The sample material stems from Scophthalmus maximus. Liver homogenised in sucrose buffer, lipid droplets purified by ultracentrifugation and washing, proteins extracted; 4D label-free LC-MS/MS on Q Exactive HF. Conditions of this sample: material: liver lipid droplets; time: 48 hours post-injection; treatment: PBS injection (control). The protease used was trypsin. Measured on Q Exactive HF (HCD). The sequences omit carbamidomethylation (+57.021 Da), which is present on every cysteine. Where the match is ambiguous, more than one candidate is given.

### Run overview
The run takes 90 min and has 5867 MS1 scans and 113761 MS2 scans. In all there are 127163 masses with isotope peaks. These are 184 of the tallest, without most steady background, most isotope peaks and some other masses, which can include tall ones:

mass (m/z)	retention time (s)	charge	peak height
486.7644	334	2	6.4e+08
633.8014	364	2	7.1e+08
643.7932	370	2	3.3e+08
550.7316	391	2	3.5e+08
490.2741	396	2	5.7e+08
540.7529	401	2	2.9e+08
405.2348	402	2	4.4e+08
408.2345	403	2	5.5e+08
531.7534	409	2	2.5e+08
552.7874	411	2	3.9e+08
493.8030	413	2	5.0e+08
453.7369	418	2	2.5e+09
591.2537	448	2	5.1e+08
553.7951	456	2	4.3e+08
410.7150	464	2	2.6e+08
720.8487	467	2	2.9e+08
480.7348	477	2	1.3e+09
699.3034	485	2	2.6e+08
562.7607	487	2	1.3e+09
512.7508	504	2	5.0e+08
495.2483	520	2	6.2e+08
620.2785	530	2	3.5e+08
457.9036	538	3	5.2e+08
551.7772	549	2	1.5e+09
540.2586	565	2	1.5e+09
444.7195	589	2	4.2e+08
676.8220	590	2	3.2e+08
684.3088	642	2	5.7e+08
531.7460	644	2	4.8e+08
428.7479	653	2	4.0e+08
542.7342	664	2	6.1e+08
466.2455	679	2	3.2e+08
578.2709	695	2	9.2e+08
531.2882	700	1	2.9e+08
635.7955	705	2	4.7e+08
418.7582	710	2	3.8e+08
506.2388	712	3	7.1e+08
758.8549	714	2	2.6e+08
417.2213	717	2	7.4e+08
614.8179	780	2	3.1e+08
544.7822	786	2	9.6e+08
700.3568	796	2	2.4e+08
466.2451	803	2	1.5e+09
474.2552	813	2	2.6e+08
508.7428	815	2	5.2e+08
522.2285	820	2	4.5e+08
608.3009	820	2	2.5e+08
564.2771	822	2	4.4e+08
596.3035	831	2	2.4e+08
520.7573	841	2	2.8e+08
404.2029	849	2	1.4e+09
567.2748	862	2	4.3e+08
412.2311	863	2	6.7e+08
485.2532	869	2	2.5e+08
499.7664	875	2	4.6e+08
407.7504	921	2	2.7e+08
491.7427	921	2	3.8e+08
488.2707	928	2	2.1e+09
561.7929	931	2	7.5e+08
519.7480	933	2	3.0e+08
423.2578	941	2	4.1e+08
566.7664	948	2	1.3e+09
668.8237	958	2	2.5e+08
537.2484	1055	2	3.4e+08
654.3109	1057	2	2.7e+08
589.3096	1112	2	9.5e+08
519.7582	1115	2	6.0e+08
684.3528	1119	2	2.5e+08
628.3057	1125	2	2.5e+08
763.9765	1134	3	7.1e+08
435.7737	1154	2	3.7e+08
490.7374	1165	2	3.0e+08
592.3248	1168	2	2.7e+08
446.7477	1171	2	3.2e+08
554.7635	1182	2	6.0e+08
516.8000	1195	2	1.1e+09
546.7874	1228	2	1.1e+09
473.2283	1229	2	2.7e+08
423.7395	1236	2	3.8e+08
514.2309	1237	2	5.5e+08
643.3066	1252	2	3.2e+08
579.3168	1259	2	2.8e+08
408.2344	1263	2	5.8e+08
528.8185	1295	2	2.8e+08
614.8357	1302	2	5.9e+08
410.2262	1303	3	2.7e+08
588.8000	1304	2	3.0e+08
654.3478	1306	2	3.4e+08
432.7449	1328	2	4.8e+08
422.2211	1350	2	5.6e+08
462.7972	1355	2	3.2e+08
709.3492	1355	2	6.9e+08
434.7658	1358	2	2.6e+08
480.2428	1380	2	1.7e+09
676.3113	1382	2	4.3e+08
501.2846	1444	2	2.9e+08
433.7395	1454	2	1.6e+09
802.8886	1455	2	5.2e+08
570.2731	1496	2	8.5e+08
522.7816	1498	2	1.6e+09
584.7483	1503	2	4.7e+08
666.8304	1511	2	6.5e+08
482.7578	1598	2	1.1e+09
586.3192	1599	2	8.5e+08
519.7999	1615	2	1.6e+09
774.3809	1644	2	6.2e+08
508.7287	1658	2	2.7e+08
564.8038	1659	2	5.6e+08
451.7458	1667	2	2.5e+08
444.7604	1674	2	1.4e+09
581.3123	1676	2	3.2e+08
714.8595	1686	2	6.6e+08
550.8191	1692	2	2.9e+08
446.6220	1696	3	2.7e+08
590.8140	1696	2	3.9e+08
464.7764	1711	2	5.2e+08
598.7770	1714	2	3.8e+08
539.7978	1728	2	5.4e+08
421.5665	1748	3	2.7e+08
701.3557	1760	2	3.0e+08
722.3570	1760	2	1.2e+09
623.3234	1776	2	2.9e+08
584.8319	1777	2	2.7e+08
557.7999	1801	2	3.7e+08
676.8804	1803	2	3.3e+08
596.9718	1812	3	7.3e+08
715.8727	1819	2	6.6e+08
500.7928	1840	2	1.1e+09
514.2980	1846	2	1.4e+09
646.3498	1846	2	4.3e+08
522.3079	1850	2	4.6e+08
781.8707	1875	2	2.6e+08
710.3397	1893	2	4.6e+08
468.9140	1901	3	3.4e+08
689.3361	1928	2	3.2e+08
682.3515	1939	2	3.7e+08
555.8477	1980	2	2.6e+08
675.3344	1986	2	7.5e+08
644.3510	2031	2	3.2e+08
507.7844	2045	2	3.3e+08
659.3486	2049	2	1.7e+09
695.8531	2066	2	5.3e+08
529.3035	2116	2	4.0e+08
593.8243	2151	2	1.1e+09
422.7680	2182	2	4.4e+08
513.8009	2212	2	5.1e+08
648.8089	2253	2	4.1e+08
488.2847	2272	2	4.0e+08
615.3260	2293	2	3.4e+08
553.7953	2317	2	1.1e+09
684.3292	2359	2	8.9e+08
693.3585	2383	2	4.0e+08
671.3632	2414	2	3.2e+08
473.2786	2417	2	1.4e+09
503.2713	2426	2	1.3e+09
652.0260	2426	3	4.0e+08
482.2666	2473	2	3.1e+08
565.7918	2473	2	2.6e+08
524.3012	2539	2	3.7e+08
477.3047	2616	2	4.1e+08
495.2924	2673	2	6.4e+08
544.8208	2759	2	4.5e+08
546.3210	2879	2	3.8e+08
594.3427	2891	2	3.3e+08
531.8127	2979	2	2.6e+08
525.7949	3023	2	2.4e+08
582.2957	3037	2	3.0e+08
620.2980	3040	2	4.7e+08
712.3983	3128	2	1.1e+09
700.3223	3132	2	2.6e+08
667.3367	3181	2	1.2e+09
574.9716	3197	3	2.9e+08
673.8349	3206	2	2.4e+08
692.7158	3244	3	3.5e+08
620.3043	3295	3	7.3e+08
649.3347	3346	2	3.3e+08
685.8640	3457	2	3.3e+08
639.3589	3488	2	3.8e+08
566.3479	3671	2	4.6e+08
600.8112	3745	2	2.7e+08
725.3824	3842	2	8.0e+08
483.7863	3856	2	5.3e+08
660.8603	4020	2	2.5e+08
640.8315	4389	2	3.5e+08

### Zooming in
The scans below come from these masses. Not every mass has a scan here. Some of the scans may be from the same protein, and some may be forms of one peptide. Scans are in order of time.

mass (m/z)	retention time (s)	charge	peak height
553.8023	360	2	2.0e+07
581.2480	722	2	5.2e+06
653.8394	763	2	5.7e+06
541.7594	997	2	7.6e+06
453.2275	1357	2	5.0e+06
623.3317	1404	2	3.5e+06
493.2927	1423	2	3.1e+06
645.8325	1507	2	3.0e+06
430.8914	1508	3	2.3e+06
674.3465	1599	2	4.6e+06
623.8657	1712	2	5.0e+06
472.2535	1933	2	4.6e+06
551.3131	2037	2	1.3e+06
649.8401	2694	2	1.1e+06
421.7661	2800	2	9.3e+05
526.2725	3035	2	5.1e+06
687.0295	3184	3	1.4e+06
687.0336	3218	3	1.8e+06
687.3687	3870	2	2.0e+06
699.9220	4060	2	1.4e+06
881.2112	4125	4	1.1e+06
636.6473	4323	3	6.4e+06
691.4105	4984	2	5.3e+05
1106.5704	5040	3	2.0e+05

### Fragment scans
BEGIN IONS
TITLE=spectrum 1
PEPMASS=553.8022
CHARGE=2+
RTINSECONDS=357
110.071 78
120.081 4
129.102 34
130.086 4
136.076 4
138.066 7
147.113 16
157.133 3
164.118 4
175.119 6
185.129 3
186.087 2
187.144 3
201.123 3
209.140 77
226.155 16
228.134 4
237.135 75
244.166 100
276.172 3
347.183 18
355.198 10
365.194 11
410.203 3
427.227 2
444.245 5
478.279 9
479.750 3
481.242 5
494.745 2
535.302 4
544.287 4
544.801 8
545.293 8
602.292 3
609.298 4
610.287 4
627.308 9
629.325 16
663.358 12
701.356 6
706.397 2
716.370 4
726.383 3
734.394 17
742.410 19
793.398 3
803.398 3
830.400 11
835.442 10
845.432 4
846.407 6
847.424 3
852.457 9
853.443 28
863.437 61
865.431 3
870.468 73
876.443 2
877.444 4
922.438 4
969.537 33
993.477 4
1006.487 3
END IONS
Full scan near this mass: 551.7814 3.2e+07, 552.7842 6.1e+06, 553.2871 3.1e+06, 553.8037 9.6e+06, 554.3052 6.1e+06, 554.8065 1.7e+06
Likeliest peptide: HVQLGQAEPK - very high, 99%
Source protein: Ubiquinone biosynthesis protein (SMAX5B_001311, A0A2U9BVL0)
Peak identities: 110.071 = imm(H), 129.102 = y1-H2O+, 130.086 = y1-NH3+, 147.113 = y1+, 186.087 = int. GQ, 209.140 = a2+, 226.155 = y2-H2O+, 228.134 = int. VQ, 237.135 = b2+, 244.166 = y2+, 347.183 = b3-H2O+, 355.198 = y3-H2O+, 365.194 = b3+, 427.227 = y8-NH3++, 444.245 = y4+, 478.279 = b4+, 535.302 = b5+, 544.801 = precursor-H2O++, 545.293 = precursor-NH3++, 629.325 = y6+, 663.358 = b6+, 706.397 = a7+, 734.394 = b7+, 742.410 = y7+, 835.442 = a8+, 845.432 = b8-H2O+, 846.407 = b8-NH3+, 852.457 = y8-H2O+, 853.443 = y8-NH3+, 863.437 = b8+, 870.468 = y8+, 969.537 = y9+

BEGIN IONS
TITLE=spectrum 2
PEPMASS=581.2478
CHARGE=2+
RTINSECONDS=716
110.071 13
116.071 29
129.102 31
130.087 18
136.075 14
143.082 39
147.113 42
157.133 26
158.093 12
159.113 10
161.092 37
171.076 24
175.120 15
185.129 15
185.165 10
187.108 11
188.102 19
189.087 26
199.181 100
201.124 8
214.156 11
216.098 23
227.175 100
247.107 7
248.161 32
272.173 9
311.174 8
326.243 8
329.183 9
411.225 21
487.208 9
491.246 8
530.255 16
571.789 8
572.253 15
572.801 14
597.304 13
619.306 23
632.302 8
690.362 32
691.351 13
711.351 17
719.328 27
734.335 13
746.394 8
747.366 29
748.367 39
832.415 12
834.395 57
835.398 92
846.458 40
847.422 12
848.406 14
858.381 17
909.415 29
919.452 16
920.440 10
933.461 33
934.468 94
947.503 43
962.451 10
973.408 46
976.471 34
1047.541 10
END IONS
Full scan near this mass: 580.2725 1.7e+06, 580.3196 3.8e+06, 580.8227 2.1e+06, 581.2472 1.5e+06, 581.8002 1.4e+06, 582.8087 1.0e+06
Likeliest peptide: STDM[+15.9949]NWYTK - very high, 99%
Source protein: Ubiquinone biosynthesis protein (SMAX5B_001311, A0A2U9BVL0)
Peak identities: 129.102 = y1-H2O+, 130.087 = y1-NH3+, 136.075 = imm(Y), 147.113 = y1+, 161.092 = a2+, 171.076 = b2-H2O+, 189.087 = b2+, 248.161 = y2+, 411.225 = y3+, 487.208 = y7++, 597.304 = y4+, 711.351 = y5+, 858.381 = y6+, 909.415 = y7-CH4SO+, 973.408 = y7+
Likely also present: ALGSISQEEAR, charge 2, m/z 580.80; its peaks: 175.120 = y1+, 185.129 = b2+, 329.183 = b4+, 632.302 = y5+, 719.328 = y6+, 832.415 = y7+, 919.452 = y8+, 976.471 = y9+

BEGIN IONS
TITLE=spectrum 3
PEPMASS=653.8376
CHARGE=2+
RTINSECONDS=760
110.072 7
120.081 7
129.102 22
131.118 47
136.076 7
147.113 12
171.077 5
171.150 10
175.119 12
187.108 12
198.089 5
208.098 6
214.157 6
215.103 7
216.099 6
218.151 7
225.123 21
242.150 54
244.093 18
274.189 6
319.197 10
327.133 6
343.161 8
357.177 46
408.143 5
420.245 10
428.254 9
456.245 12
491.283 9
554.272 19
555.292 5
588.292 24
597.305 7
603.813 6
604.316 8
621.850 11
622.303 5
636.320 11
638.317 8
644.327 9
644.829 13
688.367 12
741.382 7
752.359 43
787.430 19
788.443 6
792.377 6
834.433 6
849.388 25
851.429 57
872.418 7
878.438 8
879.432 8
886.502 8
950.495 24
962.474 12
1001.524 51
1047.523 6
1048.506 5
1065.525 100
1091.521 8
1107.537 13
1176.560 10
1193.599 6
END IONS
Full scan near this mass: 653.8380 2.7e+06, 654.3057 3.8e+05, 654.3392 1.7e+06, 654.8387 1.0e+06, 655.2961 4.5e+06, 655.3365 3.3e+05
Likeliest peptide: IQDVVNM[+15.9949]ATTAK - very high, 99%
Source protein: Ubiquinone biosynthesis protein (SMAX5B_001311, A0A2U9BVL0)
Peak identities: 129.102 = y1-H2O+, 147.113 = y1+, 187.108 = int. DV-CO, 214.157 = a2+, 215.103 = int. DV, 216.099 = int. QD-CO, 218.151 = y2+, 225.123 = b2-NH3+, 242.150 = b2+, 244.093 = int. QD, 319.197 = y3+, 343.161 = int. QDV, 357.177 = b3+, 420.245 = y4+, 428.254 = a4+, 456.245 = b4+, 491.283 = y5+, 588.292 = y11-H2O++, 638.317 = y6+, 644.829 = precursor-H2O++, 688.367 = y7-CH4SO+, 752.359 = y7+, 787.430 = y8-CH4SO+, 851.429 = y8+, 886.502 = y9-CH4SO+, 950.495 = y9+, 1001.524 = y10-CH4SO+, 1047.523 = y10-H2O+, 1048.506 = y10-NH3+, 1065.525 = y10+, 1176.560 = y11-NH3+

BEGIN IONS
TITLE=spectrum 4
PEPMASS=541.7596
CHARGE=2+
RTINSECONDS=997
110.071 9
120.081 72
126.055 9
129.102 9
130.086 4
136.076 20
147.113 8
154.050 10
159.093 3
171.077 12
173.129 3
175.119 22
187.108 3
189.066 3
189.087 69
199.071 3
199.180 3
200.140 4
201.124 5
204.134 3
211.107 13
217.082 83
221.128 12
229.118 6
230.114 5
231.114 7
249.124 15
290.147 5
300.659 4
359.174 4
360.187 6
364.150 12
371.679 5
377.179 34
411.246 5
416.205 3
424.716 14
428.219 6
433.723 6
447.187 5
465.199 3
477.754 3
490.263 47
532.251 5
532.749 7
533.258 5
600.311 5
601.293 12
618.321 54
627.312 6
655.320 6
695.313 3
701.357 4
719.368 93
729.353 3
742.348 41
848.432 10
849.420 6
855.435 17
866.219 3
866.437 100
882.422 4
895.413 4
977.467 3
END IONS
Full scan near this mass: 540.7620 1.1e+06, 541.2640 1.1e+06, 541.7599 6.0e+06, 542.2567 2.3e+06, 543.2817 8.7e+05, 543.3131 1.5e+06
Likeliest peptide: SEFTQLSDR - very high, 99%
Source protein: Enoyl-[acyl-carrier-protein] reductase, mitochondrial (mecr, A0A2U9AXD9)
Peak identities: 120.081 = imm(F), 173.129 = int. LS-CO, 175.119 = y1+, 189.087 = a2+, 199.071 = b2-H2O+, 201.124 = int. LS, 217.082 = b2+, 221.128 = int. FT-CO, 230.114 = int. TQ, 231.114 = int. FT-H2O, 249.124 = int. FT, 290.147 = y2+, 300.659 = y5-H2O++, 360.187 = y6++, 364.150 = b3+, 377.179 = y3+, 424.716 = y7-H2O++, 433.723 = y7++, 447.187 = b4-H2O+, 465.199 = b4+, 490.263 = y4+, 532.749 = precursor-H2O++, 600.311 = y5-H2O+, 601.293 = y5-NH3+, 618.321 = y5+, 701.357 = y6-H2O+, 719.368 = y6+, 848.432 = y7-H2O+, 866.437 = y7+, 977.467 = y8-H2O+

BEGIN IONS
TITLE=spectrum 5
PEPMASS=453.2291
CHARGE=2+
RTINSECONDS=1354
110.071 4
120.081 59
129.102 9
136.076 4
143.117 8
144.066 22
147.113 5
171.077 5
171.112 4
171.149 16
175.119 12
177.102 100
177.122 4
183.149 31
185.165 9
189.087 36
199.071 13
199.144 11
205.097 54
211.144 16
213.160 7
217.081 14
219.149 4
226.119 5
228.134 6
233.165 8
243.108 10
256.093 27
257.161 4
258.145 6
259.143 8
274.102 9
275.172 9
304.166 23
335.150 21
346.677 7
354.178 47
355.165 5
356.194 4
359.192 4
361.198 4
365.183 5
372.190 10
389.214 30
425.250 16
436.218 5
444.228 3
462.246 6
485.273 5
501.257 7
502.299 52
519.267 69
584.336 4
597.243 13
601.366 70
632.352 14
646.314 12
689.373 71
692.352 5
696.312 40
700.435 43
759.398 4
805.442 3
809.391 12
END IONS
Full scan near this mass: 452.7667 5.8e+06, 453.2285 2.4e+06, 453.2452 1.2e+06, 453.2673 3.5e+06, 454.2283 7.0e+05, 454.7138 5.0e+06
Likeliest peptide: DTGLGTWR - very high, 99%
Source protein: Enoyl-[acyl-carrier-protein] reductase, mitochondrial (mecr, A0A2U9AXD9)
Peak identities: 175.119 = y1+, 189.087 = a2+, 199.071 = b2-H2O+, 217.081 = b2+, 228.134 = int. GLG, 256.093 = b3-H2O+, 274.102 = b3+, 361.198 = y2+, 462.246 = y3+, 501.257 = y4-H2O+, 519.267 = y4+, 632.352 = y5+, 689.373 = y6+
Likely also present: GFVVINQK, charge 2, m/z 452.77; its peaks: 147.113 = y1+, 205.097 = b2+, 275.172 = y2+, 304.166 = b3+, 389.214 = y3+, 502.299 = y4+, 601.366 = y5+, 700.435 = y6+

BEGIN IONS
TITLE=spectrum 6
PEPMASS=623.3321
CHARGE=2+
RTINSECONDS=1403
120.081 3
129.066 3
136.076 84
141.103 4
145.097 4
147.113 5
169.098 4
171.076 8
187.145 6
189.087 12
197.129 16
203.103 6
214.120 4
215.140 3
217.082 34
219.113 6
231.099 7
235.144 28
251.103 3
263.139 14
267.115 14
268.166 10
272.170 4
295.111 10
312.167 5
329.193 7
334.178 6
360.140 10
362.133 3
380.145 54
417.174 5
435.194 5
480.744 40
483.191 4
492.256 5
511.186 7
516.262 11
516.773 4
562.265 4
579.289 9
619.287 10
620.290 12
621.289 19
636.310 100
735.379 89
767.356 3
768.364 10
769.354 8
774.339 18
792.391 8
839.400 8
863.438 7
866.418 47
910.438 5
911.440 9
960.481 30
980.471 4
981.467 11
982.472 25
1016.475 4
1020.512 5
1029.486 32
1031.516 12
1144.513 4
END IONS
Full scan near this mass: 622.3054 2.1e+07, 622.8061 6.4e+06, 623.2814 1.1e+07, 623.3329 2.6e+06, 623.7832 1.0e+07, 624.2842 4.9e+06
Likeliest peptide: LTAPACSEVGLK - high, 90%
Source protein: Enoyl-[acyl-carrier-protein] reductase, mitochondrial (mecr, A0A2U9AXD9)
Peak identities: 147.113 = y1+, 187.145 = a2+, 197.129 = b2-H2O+, 215.140 = b2+, 268.166 = b3-H2O+, 480.744 = y9++, 516.262 = y10++, 792.391 = y7+, 960.481 = y9+, 1031.516 = y10+

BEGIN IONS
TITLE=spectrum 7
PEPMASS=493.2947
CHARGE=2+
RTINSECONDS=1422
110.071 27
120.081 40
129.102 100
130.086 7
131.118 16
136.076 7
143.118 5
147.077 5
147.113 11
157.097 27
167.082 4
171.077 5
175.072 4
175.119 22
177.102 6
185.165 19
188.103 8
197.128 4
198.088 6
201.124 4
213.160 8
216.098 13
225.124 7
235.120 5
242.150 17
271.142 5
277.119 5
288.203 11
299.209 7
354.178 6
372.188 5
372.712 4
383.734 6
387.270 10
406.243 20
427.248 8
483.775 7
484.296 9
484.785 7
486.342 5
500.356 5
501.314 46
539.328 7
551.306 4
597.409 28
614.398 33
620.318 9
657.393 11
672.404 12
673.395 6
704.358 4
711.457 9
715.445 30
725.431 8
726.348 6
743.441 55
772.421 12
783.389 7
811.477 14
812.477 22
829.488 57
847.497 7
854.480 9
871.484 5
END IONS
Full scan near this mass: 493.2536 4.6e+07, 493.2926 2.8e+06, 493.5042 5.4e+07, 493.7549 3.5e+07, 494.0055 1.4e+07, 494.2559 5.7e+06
Likeliest peptide: GVNTINVIR - very high, 99%
Source protein: Enoyl-[acyl-carrier-protein] reductase, mitochondrial (mecr, A0A2U9AXD9)
Peak identities: 129.102 = a2+, 157.097 = b2+, 175.119 = y1+, 185.165 = int. VI-CO, 188.103 = int. NT-CO, 198.088 = int. NT-H2O, 213.160 = int. VI, 216.098 = int. NT, 271.142 = b3+, 288.203 = y2+, 354.178 = b4-H2O+, 372.188 = b4+, 387.270 = y3+, 406.243 = y7-H2O++, 501.314 = y4+, 614.398 = y5+, 715.445 = y6+, 829.488 = y7+

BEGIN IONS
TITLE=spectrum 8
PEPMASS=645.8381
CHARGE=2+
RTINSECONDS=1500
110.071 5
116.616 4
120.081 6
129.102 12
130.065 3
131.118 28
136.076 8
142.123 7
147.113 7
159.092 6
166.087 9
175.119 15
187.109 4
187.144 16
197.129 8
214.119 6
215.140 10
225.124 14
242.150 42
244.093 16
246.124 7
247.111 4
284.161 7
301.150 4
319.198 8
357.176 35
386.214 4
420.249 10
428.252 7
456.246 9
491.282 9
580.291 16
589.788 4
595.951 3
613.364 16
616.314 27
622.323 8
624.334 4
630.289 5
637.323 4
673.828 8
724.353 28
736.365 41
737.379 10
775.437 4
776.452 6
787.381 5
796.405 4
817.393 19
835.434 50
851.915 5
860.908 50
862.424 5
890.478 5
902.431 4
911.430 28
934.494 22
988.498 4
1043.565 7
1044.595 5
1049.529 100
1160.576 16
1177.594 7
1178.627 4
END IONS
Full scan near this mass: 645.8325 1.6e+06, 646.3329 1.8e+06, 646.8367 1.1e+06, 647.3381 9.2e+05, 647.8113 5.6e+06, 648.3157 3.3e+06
Compared with scan 3, the neutral mass is about 16.00 Da lighter. Shared peaks include that scan's b2+, b3+, b4+, y1+, y3+, y4+ and y5+. Shifted by that mass: that scan's y6+ to 622.323, y7+ to 736.365, y8+ to 835.434, y9+ to 934.494, y10+ to 1049.529.
Likeliest peptide: IQDVVNMATTAK - very high, 99%
Source protein: Ubiquinone biosynthesis protein (SMAX5B_001311, A0A2U9BVL0)
Peak identities: 129.102 = y1-H2O+, 147.113 = y1+, 214.119 = int. VN, 225.124 = b2-NH3+, 242.150 = b2+, 244.093 = int. QD, 319.198 = y3+, 357.176 = b3+, 420.249 = y4+, 428.252 = a4+, 456.246 = b4+, 491.282 = y5+, 580.291 = y11-H2O++, 622.323 = y6+, 637.323 = precursor-NH3++, 736.365 = y7+, 835.434 = y8+, 934.494 = y9+, 1049.529 = y10+, 1177.594 = y11+

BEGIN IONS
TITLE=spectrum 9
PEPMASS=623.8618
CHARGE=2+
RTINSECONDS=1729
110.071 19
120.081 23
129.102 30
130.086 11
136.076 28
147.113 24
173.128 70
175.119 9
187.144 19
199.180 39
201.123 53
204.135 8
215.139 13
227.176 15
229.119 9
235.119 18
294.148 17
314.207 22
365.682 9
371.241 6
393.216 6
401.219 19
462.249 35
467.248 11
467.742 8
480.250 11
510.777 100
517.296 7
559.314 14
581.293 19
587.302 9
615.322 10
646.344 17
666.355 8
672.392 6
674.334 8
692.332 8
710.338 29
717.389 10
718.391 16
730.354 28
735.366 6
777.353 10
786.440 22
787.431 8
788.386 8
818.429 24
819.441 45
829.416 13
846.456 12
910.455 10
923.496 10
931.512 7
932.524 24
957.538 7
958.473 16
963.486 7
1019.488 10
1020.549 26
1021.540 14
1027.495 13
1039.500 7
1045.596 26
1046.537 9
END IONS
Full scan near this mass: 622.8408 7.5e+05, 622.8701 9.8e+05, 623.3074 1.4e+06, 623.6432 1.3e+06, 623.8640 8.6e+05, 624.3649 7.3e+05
Likeliest peptide: LLPHNIPDSLK - very high, 99%
Source protein: Ubiquinone biosynthesis protein (SMAX5B_001311, A0A2U9BVL0)
Peak identities: 110.071 = imm(H), 129.102 = y1-H2O+, 130.086 = y1-NH3+, 147.113 = y1+, 199.180 = a2+, 227.176 = b2+, 462.249 = int. LPHN, 510.777 = y9++, 559.314 = y5+, 672.392 = y6+, 786.440 = y7+, 923.496 = y8+, 1020.549 = y9+

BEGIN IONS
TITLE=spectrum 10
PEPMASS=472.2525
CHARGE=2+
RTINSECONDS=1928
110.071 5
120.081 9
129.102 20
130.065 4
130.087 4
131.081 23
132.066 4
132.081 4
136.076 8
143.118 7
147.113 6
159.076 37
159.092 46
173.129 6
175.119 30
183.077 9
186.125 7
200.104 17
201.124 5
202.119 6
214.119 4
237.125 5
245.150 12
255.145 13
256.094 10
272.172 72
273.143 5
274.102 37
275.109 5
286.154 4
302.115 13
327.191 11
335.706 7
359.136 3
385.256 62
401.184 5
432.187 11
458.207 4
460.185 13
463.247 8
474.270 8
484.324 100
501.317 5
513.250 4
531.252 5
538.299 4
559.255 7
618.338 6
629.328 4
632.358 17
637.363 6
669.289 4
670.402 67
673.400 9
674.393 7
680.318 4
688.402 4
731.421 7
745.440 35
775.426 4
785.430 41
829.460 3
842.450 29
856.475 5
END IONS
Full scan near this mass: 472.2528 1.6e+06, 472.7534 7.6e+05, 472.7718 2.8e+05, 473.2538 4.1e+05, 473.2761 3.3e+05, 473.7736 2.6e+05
Likeliest peptide: TGDWVIPR - very high, 99%
Source protein: Enoyl-[acyl-carrier-protein] reductase, mitochondrial (mecr, A0A2U9AXD9)
Peak identities: 131.081 = a2+, 159.076 = b2+, 159.092 = imm(W), 175.119 = y1+, 255.145 = y2-NH3+, 256.094 = b3-H2O+, 272.172 = y2+, 274.102 = b3+, 286.154 = int. WV, 302.115 = int. DW, 327.191 = y5-NH3++, 335.706 = y5++, 359.136 = int. GDW, 385.256 = y3+, 401.184 = int. DWV, 432.187 = a4+, 458.207 = int. GDWV, 460.185 = b4+, 463.247 = precursor-H2O++, 484.324 = y4+, 559.255 = b5+, 670.402 = y5+, 785.430 = y6+, 842.450 = y7+

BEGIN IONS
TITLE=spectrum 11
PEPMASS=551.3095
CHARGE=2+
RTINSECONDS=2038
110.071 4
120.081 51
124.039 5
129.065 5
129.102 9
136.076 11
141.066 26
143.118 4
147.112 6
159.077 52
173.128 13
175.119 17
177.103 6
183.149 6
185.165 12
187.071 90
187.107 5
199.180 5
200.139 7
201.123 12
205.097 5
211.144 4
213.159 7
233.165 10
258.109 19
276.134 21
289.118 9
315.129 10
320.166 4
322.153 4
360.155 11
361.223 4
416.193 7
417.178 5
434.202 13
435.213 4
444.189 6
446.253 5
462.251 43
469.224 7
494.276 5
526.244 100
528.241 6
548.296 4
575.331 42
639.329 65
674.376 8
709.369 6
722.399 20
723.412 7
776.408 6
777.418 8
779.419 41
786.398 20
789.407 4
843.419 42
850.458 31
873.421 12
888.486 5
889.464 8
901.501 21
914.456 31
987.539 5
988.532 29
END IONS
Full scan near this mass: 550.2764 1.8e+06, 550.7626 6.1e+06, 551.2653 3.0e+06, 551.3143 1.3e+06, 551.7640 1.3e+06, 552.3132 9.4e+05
Likeliest peptide: ISGGLEVLADK - high, 90%
Source protein: Acidic leucine-rich nuclear phosphoprotein 32 family member (ANP32A, A0A2U9BBD6)
Peak identities: 129.102 = y1-H2O+, 147.112 = y1+, 173.128 = a2+, 201.123 = b2+, 674.376 = y6+, 901.501 = y9+, 988.532 = y10+
Likely also present: GEAGFIGFM[+15.9949]R, charge 2, m/z 550.76; its peaks: 175.119 = y1+, 187.071 = b2+, 258.109 = b3+, 315.129 = b4+, 322.153 = y2+, 469.224 = y3+, 526.244 = y4+, 639.329 = y5+, 786.398 = y6+, 843.419 = y7+, 914.456 = y8+

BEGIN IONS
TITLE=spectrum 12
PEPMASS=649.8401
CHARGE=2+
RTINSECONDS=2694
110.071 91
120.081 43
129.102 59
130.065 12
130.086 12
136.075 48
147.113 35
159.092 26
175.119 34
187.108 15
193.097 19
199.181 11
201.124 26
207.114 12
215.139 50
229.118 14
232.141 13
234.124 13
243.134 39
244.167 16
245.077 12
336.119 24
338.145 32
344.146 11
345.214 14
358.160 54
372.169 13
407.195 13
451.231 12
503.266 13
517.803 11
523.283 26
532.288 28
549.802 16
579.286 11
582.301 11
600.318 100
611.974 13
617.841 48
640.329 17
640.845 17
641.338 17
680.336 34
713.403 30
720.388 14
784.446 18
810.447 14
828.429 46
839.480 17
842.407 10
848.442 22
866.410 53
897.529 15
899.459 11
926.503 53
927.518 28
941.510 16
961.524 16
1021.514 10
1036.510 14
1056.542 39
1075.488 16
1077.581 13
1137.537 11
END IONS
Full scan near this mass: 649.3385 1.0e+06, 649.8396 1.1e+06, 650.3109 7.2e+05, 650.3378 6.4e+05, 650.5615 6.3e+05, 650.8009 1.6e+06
Likeliest peptide: LEDIDLPPMGAK - very high, 99%
Source protein: Enoyl-[acyl-carrier-protein] reductase, mitochondrial (mecr, A0A2U9AXD9)
Peak identities: 129.102 = y1-H2O+, 130.086 = y1-NH3+, 147.113 = y1+, 201.124 = y2-NH3+, 215.139 = a2+, 243.134 = b2+, 344.146 = int. DID, 358.160 = b3+, 503.266 = y5+, 600.318 = y6+, 713.403 = y7+, 828.429 = y8+, 941.510 = y9+, 1056.542 = y10+
Likely also present: YGDVWGLYDGR, charge 2, m/z 650.81; its peaks: 175.119 = y1+, 232.141 = y2+, 336.119 = b3+, 680.336 = y6+, 866.410 = y7+, 1137.537 = y10+

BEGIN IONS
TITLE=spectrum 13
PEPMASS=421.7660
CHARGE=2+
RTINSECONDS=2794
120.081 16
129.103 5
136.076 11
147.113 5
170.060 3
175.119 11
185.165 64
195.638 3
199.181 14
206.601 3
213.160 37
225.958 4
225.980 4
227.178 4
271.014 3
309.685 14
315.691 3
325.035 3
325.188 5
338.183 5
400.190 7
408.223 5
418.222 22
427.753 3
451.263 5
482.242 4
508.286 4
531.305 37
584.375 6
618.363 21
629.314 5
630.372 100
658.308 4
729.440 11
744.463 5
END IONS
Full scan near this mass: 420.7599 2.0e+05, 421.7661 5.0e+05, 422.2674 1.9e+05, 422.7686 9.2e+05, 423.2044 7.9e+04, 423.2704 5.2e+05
Likeliest peptide: LVVLGWR - high, 95%
Source protein: AIG1-type G domain-containing protein (F2P81_019085, A0A6A4S708)
Peak identities: 175.119 = y1+, 185.165 = a2+, 213.160 = b2+, 315.691 = y5++, 418.222 = y3+, 531.305 = y4+, 630.372 = y5+, 729.440 = y6+

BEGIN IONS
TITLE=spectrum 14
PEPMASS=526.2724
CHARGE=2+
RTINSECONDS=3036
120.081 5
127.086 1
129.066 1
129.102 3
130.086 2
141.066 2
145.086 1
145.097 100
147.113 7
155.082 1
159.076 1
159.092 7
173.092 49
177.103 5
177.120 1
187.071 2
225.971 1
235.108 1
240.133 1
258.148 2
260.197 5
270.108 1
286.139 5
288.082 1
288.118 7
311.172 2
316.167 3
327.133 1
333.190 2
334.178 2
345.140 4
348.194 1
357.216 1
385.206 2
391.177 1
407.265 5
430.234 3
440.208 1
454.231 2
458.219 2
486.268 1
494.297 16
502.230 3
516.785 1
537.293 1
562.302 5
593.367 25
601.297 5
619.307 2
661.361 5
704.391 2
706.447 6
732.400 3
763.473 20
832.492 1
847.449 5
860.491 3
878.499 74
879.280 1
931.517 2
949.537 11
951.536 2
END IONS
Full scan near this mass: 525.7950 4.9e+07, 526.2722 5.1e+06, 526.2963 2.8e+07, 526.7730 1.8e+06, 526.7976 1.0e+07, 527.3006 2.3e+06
Likeliest peptide: GFWVTQWK - high, 90%
Source protein: Enoyl-[acyl-carrier-protein] reductase, mitochondrial (mecr, A0A2U9AXD9)
Peak identities: 120.081 = imm(F), 129.102 = y1-H2O+, 130.086 = y1-NH3+, 147.113 = y1+, 159.092 = imm(W), 177.103 = a2+, 316.167 = y2-NH3+, 333.190 = y2+, 391.177 = b3+, 562.302 = y4+, 661.361 = y5+, 847.449 = y6+
Likely also present: TADGIVSFLK, charge 2, m/z 525.79; its peaks: 173.092 = b2+, 260.197 = y2+, 288.118 = b3+, 345.140 = b4+, 407.265 = y3+, 494.297 = y4+, 593.367 = y5+, 706.447 = y6+, 763.473 = y7+, 878.499 = y8+, 949.537 = y9+

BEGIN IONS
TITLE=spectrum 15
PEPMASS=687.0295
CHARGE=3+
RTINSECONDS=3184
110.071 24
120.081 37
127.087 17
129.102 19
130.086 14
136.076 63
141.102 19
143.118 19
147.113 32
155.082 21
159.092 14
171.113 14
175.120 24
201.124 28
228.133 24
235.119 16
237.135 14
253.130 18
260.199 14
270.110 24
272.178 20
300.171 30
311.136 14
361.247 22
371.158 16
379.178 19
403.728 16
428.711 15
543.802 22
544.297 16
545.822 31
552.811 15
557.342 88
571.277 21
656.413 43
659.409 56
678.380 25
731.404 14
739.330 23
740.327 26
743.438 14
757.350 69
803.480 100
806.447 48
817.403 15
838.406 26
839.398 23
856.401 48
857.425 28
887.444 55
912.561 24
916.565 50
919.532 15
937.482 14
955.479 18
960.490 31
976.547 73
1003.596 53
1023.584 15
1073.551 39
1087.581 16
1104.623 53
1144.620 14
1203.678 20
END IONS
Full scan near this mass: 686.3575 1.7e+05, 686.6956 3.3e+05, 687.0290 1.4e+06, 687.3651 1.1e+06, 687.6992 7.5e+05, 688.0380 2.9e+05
Likeliest peptide: QAQATGEAVVQGLM[+15.9949]GAAVTLK - high, 90%
Source protein: Ubiquinone biosynthesis protein (SMAX5B_001311, A0A2U9BVL0)
Peak identities: 129.102 = y1-H2O+, 130.086 = y1-NH3+, 143.118 = int. AV-CO, 147.113 = y1+, 171.113 = int. AV, 201.124 = int. VT, 228.133 = int. VQ, 260.199 = y2+, 300.171 = a3+, 311.136 = b3-NH3+, 361.247 = y3+, 403.728 = y8++, 543.802 = y11-H2O++, 544.297 = y11-NH3++, 552.811 = y11++, 659.409 = y7+, 678.380 = y14-H2O++, 739.330 = b8-H2O+, 740.327 = b8-NH3+, 757.350 = b8+, 806.447 = y8+, 838.406 = b9-H2O+, 839.398 = b9-NH3+, 912.561 = y10-CH4SO+, 919.532 = y9+, 937.482 = b10-H2O+, 955.479 = b10+, 976.547 = y10+, 1087.581 = y11-NH3+, 1104.623 = y11+, 1203.678 = y12+
Likely also present: GPDTSLFVPVSVR, charge 2, m/z 687.37; its peaks: 155.082 = b2+, 175.120 = y1+, 270.110 = b3+, 371.158 = b4+, 557.342 = y5+, 571.277 = b6+, 656.413 = y6+, 803.480 = y7+, 916.565 = y8+, 1003.596 = y9+

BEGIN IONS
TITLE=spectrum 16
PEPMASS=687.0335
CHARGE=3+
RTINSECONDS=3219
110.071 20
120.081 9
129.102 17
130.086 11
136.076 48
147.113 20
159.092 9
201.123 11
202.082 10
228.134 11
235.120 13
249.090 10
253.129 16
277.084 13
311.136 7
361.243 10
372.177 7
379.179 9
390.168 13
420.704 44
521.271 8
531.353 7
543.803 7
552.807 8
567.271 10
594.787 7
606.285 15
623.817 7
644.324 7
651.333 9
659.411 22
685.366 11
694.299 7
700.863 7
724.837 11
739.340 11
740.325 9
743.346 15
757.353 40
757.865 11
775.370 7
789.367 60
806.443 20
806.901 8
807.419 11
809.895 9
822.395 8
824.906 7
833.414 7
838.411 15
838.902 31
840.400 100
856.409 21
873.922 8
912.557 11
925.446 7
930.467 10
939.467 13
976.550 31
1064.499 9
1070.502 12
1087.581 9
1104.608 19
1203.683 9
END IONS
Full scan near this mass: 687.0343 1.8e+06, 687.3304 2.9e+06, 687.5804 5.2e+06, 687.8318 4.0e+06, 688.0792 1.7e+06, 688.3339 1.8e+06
The same precursor as scan 15. Shared peaks include that scan's y1+, y3+, y7+, y8+, y10+, y11+, y11++ and y12+.
Likeliest peptide: QAQATGEAVVQGLM[+15.9949]GAAVTLK - high, 90%
Source protein: Ubiquinone biosynthesis protein (SMAX5B_001311, A0A2U9BVL0)
Peak identities: 129.102 = y1-H2O+, 130.086 = y1-NH3+, 147.113 = y1+, 311.136 = b3-NH3+, 361.243 = y3+, 531.353 = y5+, 543.803 = y11-H2O++, 552.807 = y11++, 659.411 = y7+, 739.340 = b8-H2O+, 740.325 = b8-NH3+, 757.353 = b8+, 806.443 = y8+, 838.411 = b9-H2O+, 856.409 = b9+, 912.557 = y10-CH4SO+, 976.550 = y10+, 1087.581 = y11-NH3+, 1104.608 = y11+, 1203.683 = y12+

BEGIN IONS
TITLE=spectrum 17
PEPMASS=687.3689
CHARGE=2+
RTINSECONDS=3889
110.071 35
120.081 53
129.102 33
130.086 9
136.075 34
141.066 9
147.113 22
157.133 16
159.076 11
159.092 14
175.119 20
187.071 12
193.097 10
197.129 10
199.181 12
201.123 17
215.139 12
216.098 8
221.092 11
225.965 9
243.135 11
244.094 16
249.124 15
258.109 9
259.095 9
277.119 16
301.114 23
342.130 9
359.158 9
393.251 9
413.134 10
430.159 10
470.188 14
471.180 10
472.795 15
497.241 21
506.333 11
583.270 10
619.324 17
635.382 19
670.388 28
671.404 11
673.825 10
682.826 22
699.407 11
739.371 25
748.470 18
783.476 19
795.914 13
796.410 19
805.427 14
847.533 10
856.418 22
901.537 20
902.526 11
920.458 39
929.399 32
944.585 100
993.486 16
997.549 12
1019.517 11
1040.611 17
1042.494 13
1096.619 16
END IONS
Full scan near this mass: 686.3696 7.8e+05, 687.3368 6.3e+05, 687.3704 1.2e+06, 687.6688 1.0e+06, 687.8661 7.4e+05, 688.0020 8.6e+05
Likeliest peptide: ADNEPVIELFVK - very high, 99%
Source protein: Chloride intracellular channel protein (clic4, A0A6A4TAG9)
Peak identities: 120.081 = imm(F), 129.102 = y1-H2O+, 130.086 = y1-NH3+, 147.113 = y1+, 159.076 = a2+, 187.071 = b2+, 301.114 = b3+, 393.251 = y3+, 413.134 = b4-NH3+, 430.159 = b4+, 472.795 = y8++, 506.333 = y4+, 635.382 = y5+, 699.407 = int. PVIELF, 739.371 = b7+, 748.470 = y6+, 847.533 = y7+, 944.585 = y8+

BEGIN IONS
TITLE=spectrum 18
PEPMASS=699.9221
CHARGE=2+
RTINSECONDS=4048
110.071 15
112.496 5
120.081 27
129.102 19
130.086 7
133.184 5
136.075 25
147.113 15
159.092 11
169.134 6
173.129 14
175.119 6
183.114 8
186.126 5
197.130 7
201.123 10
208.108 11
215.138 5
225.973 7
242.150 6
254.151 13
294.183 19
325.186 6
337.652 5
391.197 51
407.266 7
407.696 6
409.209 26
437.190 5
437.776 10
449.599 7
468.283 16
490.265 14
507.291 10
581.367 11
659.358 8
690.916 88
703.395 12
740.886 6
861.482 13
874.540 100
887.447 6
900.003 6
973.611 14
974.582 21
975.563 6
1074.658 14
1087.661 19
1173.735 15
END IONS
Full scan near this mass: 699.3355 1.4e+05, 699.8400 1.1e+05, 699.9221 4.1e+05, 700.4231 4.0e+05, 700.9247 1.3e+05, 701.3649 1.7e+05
Likeliest peptide: QPVTVPVSALIFK - very high, 99%
Source protein: Enoyl-[acyl-carrier-protein] reductase, mitochondrial (mecr, A0A2U9AXD9)
Peak identities: 120.081 = imm(F), 129.102 = y1-H2O+, 130.086 = y1-NH3+, 147.113 = y1+, 169.134 = int. PV-CO, 173.129 = int. VT-CO, 183.114 = int. VT-H2O, 197.130 = int. PV, 201.123 = int. VT, 208.108 = b2-H2O+, 294.183 = y2+, 325.186 = b3+, 407.266 = y3+, 409.209 = b4-NH3+, 437.776 = y8++, 468.283 = int. PVSAL, 507.291 = b5-H2O+, 581.367 = int. PVSALI, 690.916 = precursor-H2O++, 861.482 = b9-H2O+, 874.540 = y8+, 973.611 = y9+, 975.563 = b10-NH3+, 1074.658 = y10+, 1087.661 = b11-H2O+, 1173.735 = y11+

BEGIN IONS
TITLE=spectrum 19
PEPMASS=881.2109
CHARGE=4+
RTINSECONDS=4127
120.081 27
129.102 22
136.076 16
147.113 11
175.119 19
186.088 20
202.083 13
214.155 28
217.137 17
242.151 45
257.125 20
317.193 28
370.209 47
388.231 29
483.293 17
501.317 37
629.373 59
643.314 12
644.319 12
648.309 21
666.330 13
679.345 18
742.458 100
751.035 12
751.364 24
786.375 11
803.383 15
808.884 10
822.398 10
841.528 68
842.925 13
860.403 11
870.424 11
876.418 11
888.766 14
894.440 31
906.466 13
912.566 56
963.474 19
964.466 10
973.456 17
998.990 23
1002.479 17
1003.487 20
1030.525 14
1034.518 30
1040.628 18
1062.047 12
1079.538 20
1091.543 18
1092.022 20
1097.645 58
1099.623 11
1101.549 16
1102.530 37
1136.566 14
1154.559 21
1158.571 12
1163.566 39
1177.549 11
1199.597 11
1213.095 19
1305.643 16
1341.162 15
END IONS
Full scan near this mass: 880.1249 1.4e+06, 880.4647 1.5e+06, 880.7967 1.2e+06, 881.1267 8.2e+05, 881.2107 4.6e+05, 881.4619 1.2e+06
Likeliest peptide: MLSDFEHLKPGDTVIQNAANSGVGQAVIQIAAAR - very high, 99%
Source protein: Enoyl-[acyl-carrier-protein] reductase, mitochondrial (mecr, A0A2U9AXD9)
Peak identities: 120.081 = imm(F), 175.119 = y1+, 186.088 = int. NA, 202.083 = int. NS, 214.155 = int. IQ-CO, 217.137 = a2+, 242.151 = int. IQ, 257.125 = int. NAA, 317.193 = y3+, 388.231 = y4+, 501.317 = y5+, 629.373 = y6+, 666.330 = b18+++, 742.458 = y7+, 841.528 = y8+, 894.440 = b26+++, 906.466 = b16++, 912.566 = y9+, 963.474 = b17++, 973.456 = b8+, 998.990 = b18++, 1034.518 = b19++, 1040.628 = y10+, 1091.543 = b20++, 1097.645 = y11+, 1101.549 = b9+, 1154.559 = b22-H2O++, 1163.566 = b22++, 1213.095 = b23++, 1305.643 = b25++, 1341.162 = b26++

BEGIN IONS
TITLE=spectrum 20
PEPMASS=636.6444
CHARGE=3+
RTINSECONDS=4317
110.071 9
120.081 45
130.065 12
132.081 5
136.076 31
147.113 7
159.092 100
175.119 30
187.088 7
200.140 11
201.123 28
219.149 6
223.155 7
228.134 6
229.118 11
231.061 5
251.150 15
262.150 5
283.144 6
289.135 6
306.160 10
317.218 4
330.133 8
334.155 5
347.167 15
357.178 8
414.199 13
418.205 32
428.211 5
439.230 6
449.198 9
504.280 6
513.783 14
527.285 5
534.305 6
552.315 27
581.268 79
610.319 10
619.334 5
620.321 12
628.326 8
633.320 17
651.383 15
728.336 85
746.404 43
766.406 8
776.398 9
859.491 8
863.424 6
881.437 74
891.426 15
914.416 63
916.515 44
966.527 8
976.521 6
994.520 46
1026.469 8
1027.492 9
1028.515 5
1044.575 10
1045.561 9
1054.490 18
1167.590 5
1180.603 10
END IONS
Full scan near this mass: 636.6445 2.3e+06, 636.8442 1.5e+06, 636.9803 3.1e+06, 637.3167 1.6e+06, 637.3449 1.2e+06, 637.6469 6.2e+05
Likeliest peptide: HLSTLVDDIWFYAGDR - high, 90%
Source protein: Ubiquinone biosynthesis protein (SMAX5B_001311, A0A2U9BVL0)
Peak identities: 110.071 = imm(H), 120.081 = imm(F), 136.076 = imm(Y), 159.092 = imm(W), 175.119 = y1+, 201.123 = int. LS, 223.155 = a2+, 231.061 = int. DD, 251.150 = b2+, 306.160 = int. WF-CO, 334.155 = int. WF, 347.167 = y3+, 418.205 = y4+, 439.230 = b4+, 449.198 = y7-NH3++, 534.305 = b5-H2O+, 552.315 = b5+, 581.268 = y5+, 651.383 = b6+, 728.336 = y6+, 766.406 = b7+, 863.424 = b8-H2O+, 881.437 = b8+, 914.416 = y7+, 966.527 = a9+, 994.520 = b9+, 1027.492 = y8+, 1180.603 = b10+
Likely also present: DLQGIIEEISR, charge 2, m/z 636.84; its peaks: 229.118 = b2+, 262.150 = y2+, 357.178 = b3+, 414.199 = b4+, 504.280 = y4+, 527.285 = b5+, 633.320 = y5+, 746.404 = y6+, 859.491 = y7+, 916.515 = y8+, 1044.575 = y9+

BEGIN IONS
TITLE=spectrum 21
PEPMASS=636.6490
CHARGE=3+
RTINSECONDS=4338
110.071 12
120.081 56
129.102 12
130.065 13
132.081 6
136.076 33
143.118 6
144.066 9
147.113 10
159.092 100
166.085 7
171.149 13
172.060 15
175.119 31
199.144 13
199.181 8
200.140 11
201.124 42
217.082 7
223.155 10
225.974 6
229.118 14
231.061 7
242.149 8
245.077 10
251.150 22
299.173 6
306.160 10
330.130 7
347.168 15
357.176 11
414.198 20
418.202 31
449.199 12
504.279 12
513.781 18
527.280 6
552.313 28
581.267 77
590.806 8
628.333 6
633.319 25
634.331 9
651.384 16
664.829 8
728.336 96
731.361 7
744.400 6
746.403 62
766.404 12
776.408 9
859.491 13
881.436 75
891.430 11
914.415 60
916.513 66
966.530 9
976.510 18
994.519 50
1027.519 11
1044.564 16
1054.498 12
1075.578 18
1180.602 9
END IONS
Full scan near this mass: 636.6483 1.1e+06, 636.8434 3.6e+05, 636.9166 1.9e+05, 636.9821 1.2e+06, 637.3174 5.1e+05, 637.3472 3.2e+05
The same precursor as scan 20 and at about the same time. Recurring here: scan 20's b9+, b10+, y1+, y3+, y4+, y5+, y6+ and y7+.
Likeliest peptide: HLSTLVDDIWFYAGDR - very high, 99%
Source protein: Ubiquinone biosynthesis protein (SMAX5B_001311, A0A2U9BVL0)
Peak identities: 110.071 = imm(H), 120.081 = imm(F), 136.076 = imm(Y), 159.092 = imm(W), 175.119 = y1+, 201.124 = int. LS, 223.155 = a2+, 231.061 = int. DD, 251.150 = b2+, 330.130 = int. VDD, 347.168 = y3+, 418.202 = y4+, 449.199 = y7-NH3++, 552.313 = b5+, 581.267 = y5+, 590.806 = b10++, 651.384 = b6+, 728.336 = y6+, 766.404 = b7+, 881.436 = b8+, 914.415 = y7+, 966.530 = a9+, 976.510 = b9-H2O+, 994.519 = b9+, 1180.602 = b10+
Likely also present: DLQGIIEEISR, charge 2, m/z 636.84; its peaks: 229.118 = b2+, 357.176 = b3+, 414.198 = b4+, 504.279 = y4+, 527.280 = b5+, 633.319 = y5+, 746.403 = y6+, 859.491 = y7+, 916.513 = y8+, 1044.564 = y9+

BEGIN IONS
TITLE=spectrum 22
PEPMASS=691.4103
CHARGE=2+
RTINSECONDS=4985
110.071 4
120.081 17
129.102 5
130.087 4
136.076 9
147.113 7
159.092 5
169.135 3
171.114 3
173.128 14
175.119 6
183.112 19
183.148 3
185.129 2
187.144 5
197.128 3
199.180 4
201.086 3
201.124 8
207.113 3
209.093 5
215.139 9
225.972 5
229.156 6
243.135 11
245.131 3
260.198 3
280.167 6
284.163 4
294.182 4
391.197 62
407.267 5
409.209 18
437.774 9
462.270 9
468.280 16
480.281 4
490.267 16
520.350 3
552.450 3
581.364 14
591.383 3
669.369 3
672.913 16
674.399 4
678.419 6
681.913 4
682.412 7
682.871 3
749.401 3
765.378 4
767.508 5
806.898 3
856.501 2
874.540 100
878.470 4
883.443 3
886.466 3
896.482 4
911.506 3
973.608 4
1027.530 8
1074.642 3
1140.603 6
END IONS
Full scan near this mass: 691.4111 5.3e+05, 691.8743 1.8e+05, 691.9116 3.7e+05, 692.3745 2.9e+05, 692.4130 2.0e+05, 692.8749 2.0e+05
Compared with scan 18, the neutral mass is about 17.02 Da lighter. Shared peaks include scan 18's y1+, y2+, y3+, y8+, y8++ and y9+.
Likeliest peptide: [-17.0265]-QPVTVPVSALIFK - very high, 99%
Source protein: Enoyl-[acyl-carrier-protein] reductase, mitochondrial (mecr, A0A2U9AXD9)
Peak identities: 120.081 = imm(F), 129.102 = y1-H2O+, 130.087 = y1-NH3+, 147.113 = y1+, 169.135 = int. PV-CO, 173.128 = int. VT-CO, 183.112 = int. VT-H2O, 185.129 = int. AL, 197.128 = int. PV, 201.124 = int. VT, 209.093 = b2+, 280.167 = a3+, 284.163 = int. PVS, 294.182 = y2+, 391.197 = b4-H2O+, 407.267 = y3+, 409.209 = b4+, 437.774 = y8++, 468.280 = int. PVSAL, 490.267 = b5-H2O+, 520.350 = y4+, 581.364 = int. PVSALI, 591.383 = y5+, 678.419 = y6+, 874.540 = y8+, 973.608 = y9+

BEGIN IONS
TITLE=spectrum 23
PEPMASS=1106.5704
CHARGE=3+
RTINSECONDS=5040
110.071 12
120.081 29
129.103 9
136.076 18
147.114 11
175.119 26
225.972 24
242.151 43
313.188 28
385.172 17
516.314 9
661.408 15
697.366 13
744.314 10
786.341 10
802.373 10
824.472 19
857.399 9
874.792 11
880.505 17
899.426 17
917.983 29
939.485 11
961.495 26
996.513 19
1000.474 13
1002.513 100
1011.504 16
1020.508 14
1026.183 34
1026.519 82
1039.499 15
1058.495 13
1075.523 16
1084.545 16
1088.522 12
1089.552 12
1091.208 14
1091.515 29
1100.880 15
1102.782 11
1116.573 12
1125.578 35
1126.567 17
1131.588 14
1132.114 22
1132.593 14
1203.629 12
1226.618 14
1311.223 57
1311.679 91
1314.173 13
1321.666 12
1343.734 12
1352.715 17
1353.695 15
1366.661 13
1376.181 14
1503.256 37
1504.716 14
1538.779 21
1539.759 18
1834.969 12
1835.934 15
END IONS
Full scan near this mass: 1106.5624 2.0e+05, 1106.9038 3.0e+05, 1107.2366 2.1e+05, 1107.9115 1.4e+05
Likeliest peptide: IQAPGTEPFDLQVSPQEMVQEIHQVLIDR - high, 90%
Source protein: Clustered mitochondria protein homolog (CLUH, A0A8D3B556)
Peak identities: 110.071 = imm(H), 120.081 = imm(F), 175.119 = y1+, 242.151 = b2+, 313.188 = b3+, 385.172 = int. PGTE, 516.314 = y4+, 880.505 = y7+, 917.983 = y15++, 961.495 = y16++, 1002.513 = y17-NH3++, 1026.183 = y27+++, 1026.519 = y27+++ iso1, 1100.880 = precursor-NH3+++, 1131.588 = y19++, 1503.256 = y26++, 1538.779 = y27++, 1834.969 = y15+

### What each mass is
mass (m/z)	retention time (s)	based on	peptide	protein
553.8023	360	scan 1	HVQLGQAEPK	Ubiquinone biosynthesis protein (A0A2U9BVL0)
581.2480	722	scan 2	STDM[+15.9949]NWYTK	Ubiquinone biosynthesis protein (A0A2U9BVL0)
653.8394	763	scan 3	IQDVVNM[+15.9949]ATTAK	Ubiquinone biosynthesis protein (A0A2U9BVL0)
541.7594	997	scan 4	SEFTQLSDR	mecr
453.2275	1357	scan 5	DTGLGTWR	mecr
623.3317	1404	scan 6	LTAPACSEVGLK	mecr
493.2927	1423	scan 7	GVNTINVIR	mecr
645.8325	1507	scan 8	IQDVVNMATTAK	Ubiquinone biosynthesis protein (A0A2U9BVL0)
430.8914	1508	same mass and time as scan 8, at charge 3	IQDVVNMATTAK	Ubiquinone biosynthesis protein (A0A2U9BVL0)
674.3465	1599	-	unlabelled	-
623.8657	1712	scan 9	LLPHNIPDSLK	Ubiquinone biosynthesis protein (A0A2U9BVL0)
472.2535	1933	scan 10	TGDWVIPR	mecr
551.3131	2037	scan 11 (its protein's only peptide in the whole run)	ISGGLEVLADK	ANP32A (rests on one peptide)
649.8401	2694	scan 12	LEDIDLPPMGAK	mecr
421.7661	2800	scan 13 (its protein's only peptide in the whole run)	LVVLGWR	AIG1-type G domain-containing protein (A0A6A4S708) (rests on one peptide)
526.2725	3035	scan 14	GFWVTQWK	mecr
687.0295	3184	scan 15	QAQATGEAVVQGLM[+15.9949]GAAVTLK	Ubiquinone biosynthesis protein (A0A2U9BVL0)
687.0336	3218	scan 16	QAQATGEAVVQGLM[+15.9949]GAAVTLK	Ubiquinone biosynthesis protein (A0A2U9BVL0)
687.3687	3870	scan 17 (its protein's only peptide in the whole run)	ADNEPVIELFVK	clic4 (rests on one peptide)
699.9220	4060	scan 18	QPVTVPVSALIFK	mecr
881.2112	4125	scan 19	MLSDFEHLKPGDTVIQNAANSGVGQAVIQIAAAR	mecr
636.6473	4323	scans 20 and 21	HLSTLVDDIWFYAGDR	Ubiquinone biosynthesis protein (A0A2U9BVL0)
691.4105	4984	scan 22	[-17.0265]-QPVTVPVSALIFK	mecr
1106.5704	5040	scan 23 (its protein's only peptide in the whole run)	IQAPGTEPFDLQVSPQEMVQEIHQVLIDR	CLUH (rests on one peptide)

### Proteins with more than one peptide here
- Scans 1, 2, 3, 8, 9, 15, 16, 20 and 21: 6 peptides of Ubiquinone biosynthesis protein (SMAX5B_001311, A0A2U9BVL0). These scans cover residues 184-193, 225-260 and 294-326 of its 335 residues.
- Scans 4, 5, 6, 7, 10, 12, 14, 18, 19 and 22: 9 peptides of Enoyl-[acyl-carrier-protein] reductase, mitochondrial (mecr, A0A2U9AXD9). These scans cover residues 64-75, 128-143, 178-220, 223-231, 295-307, 313-320 and 346-357 of its 379 residues.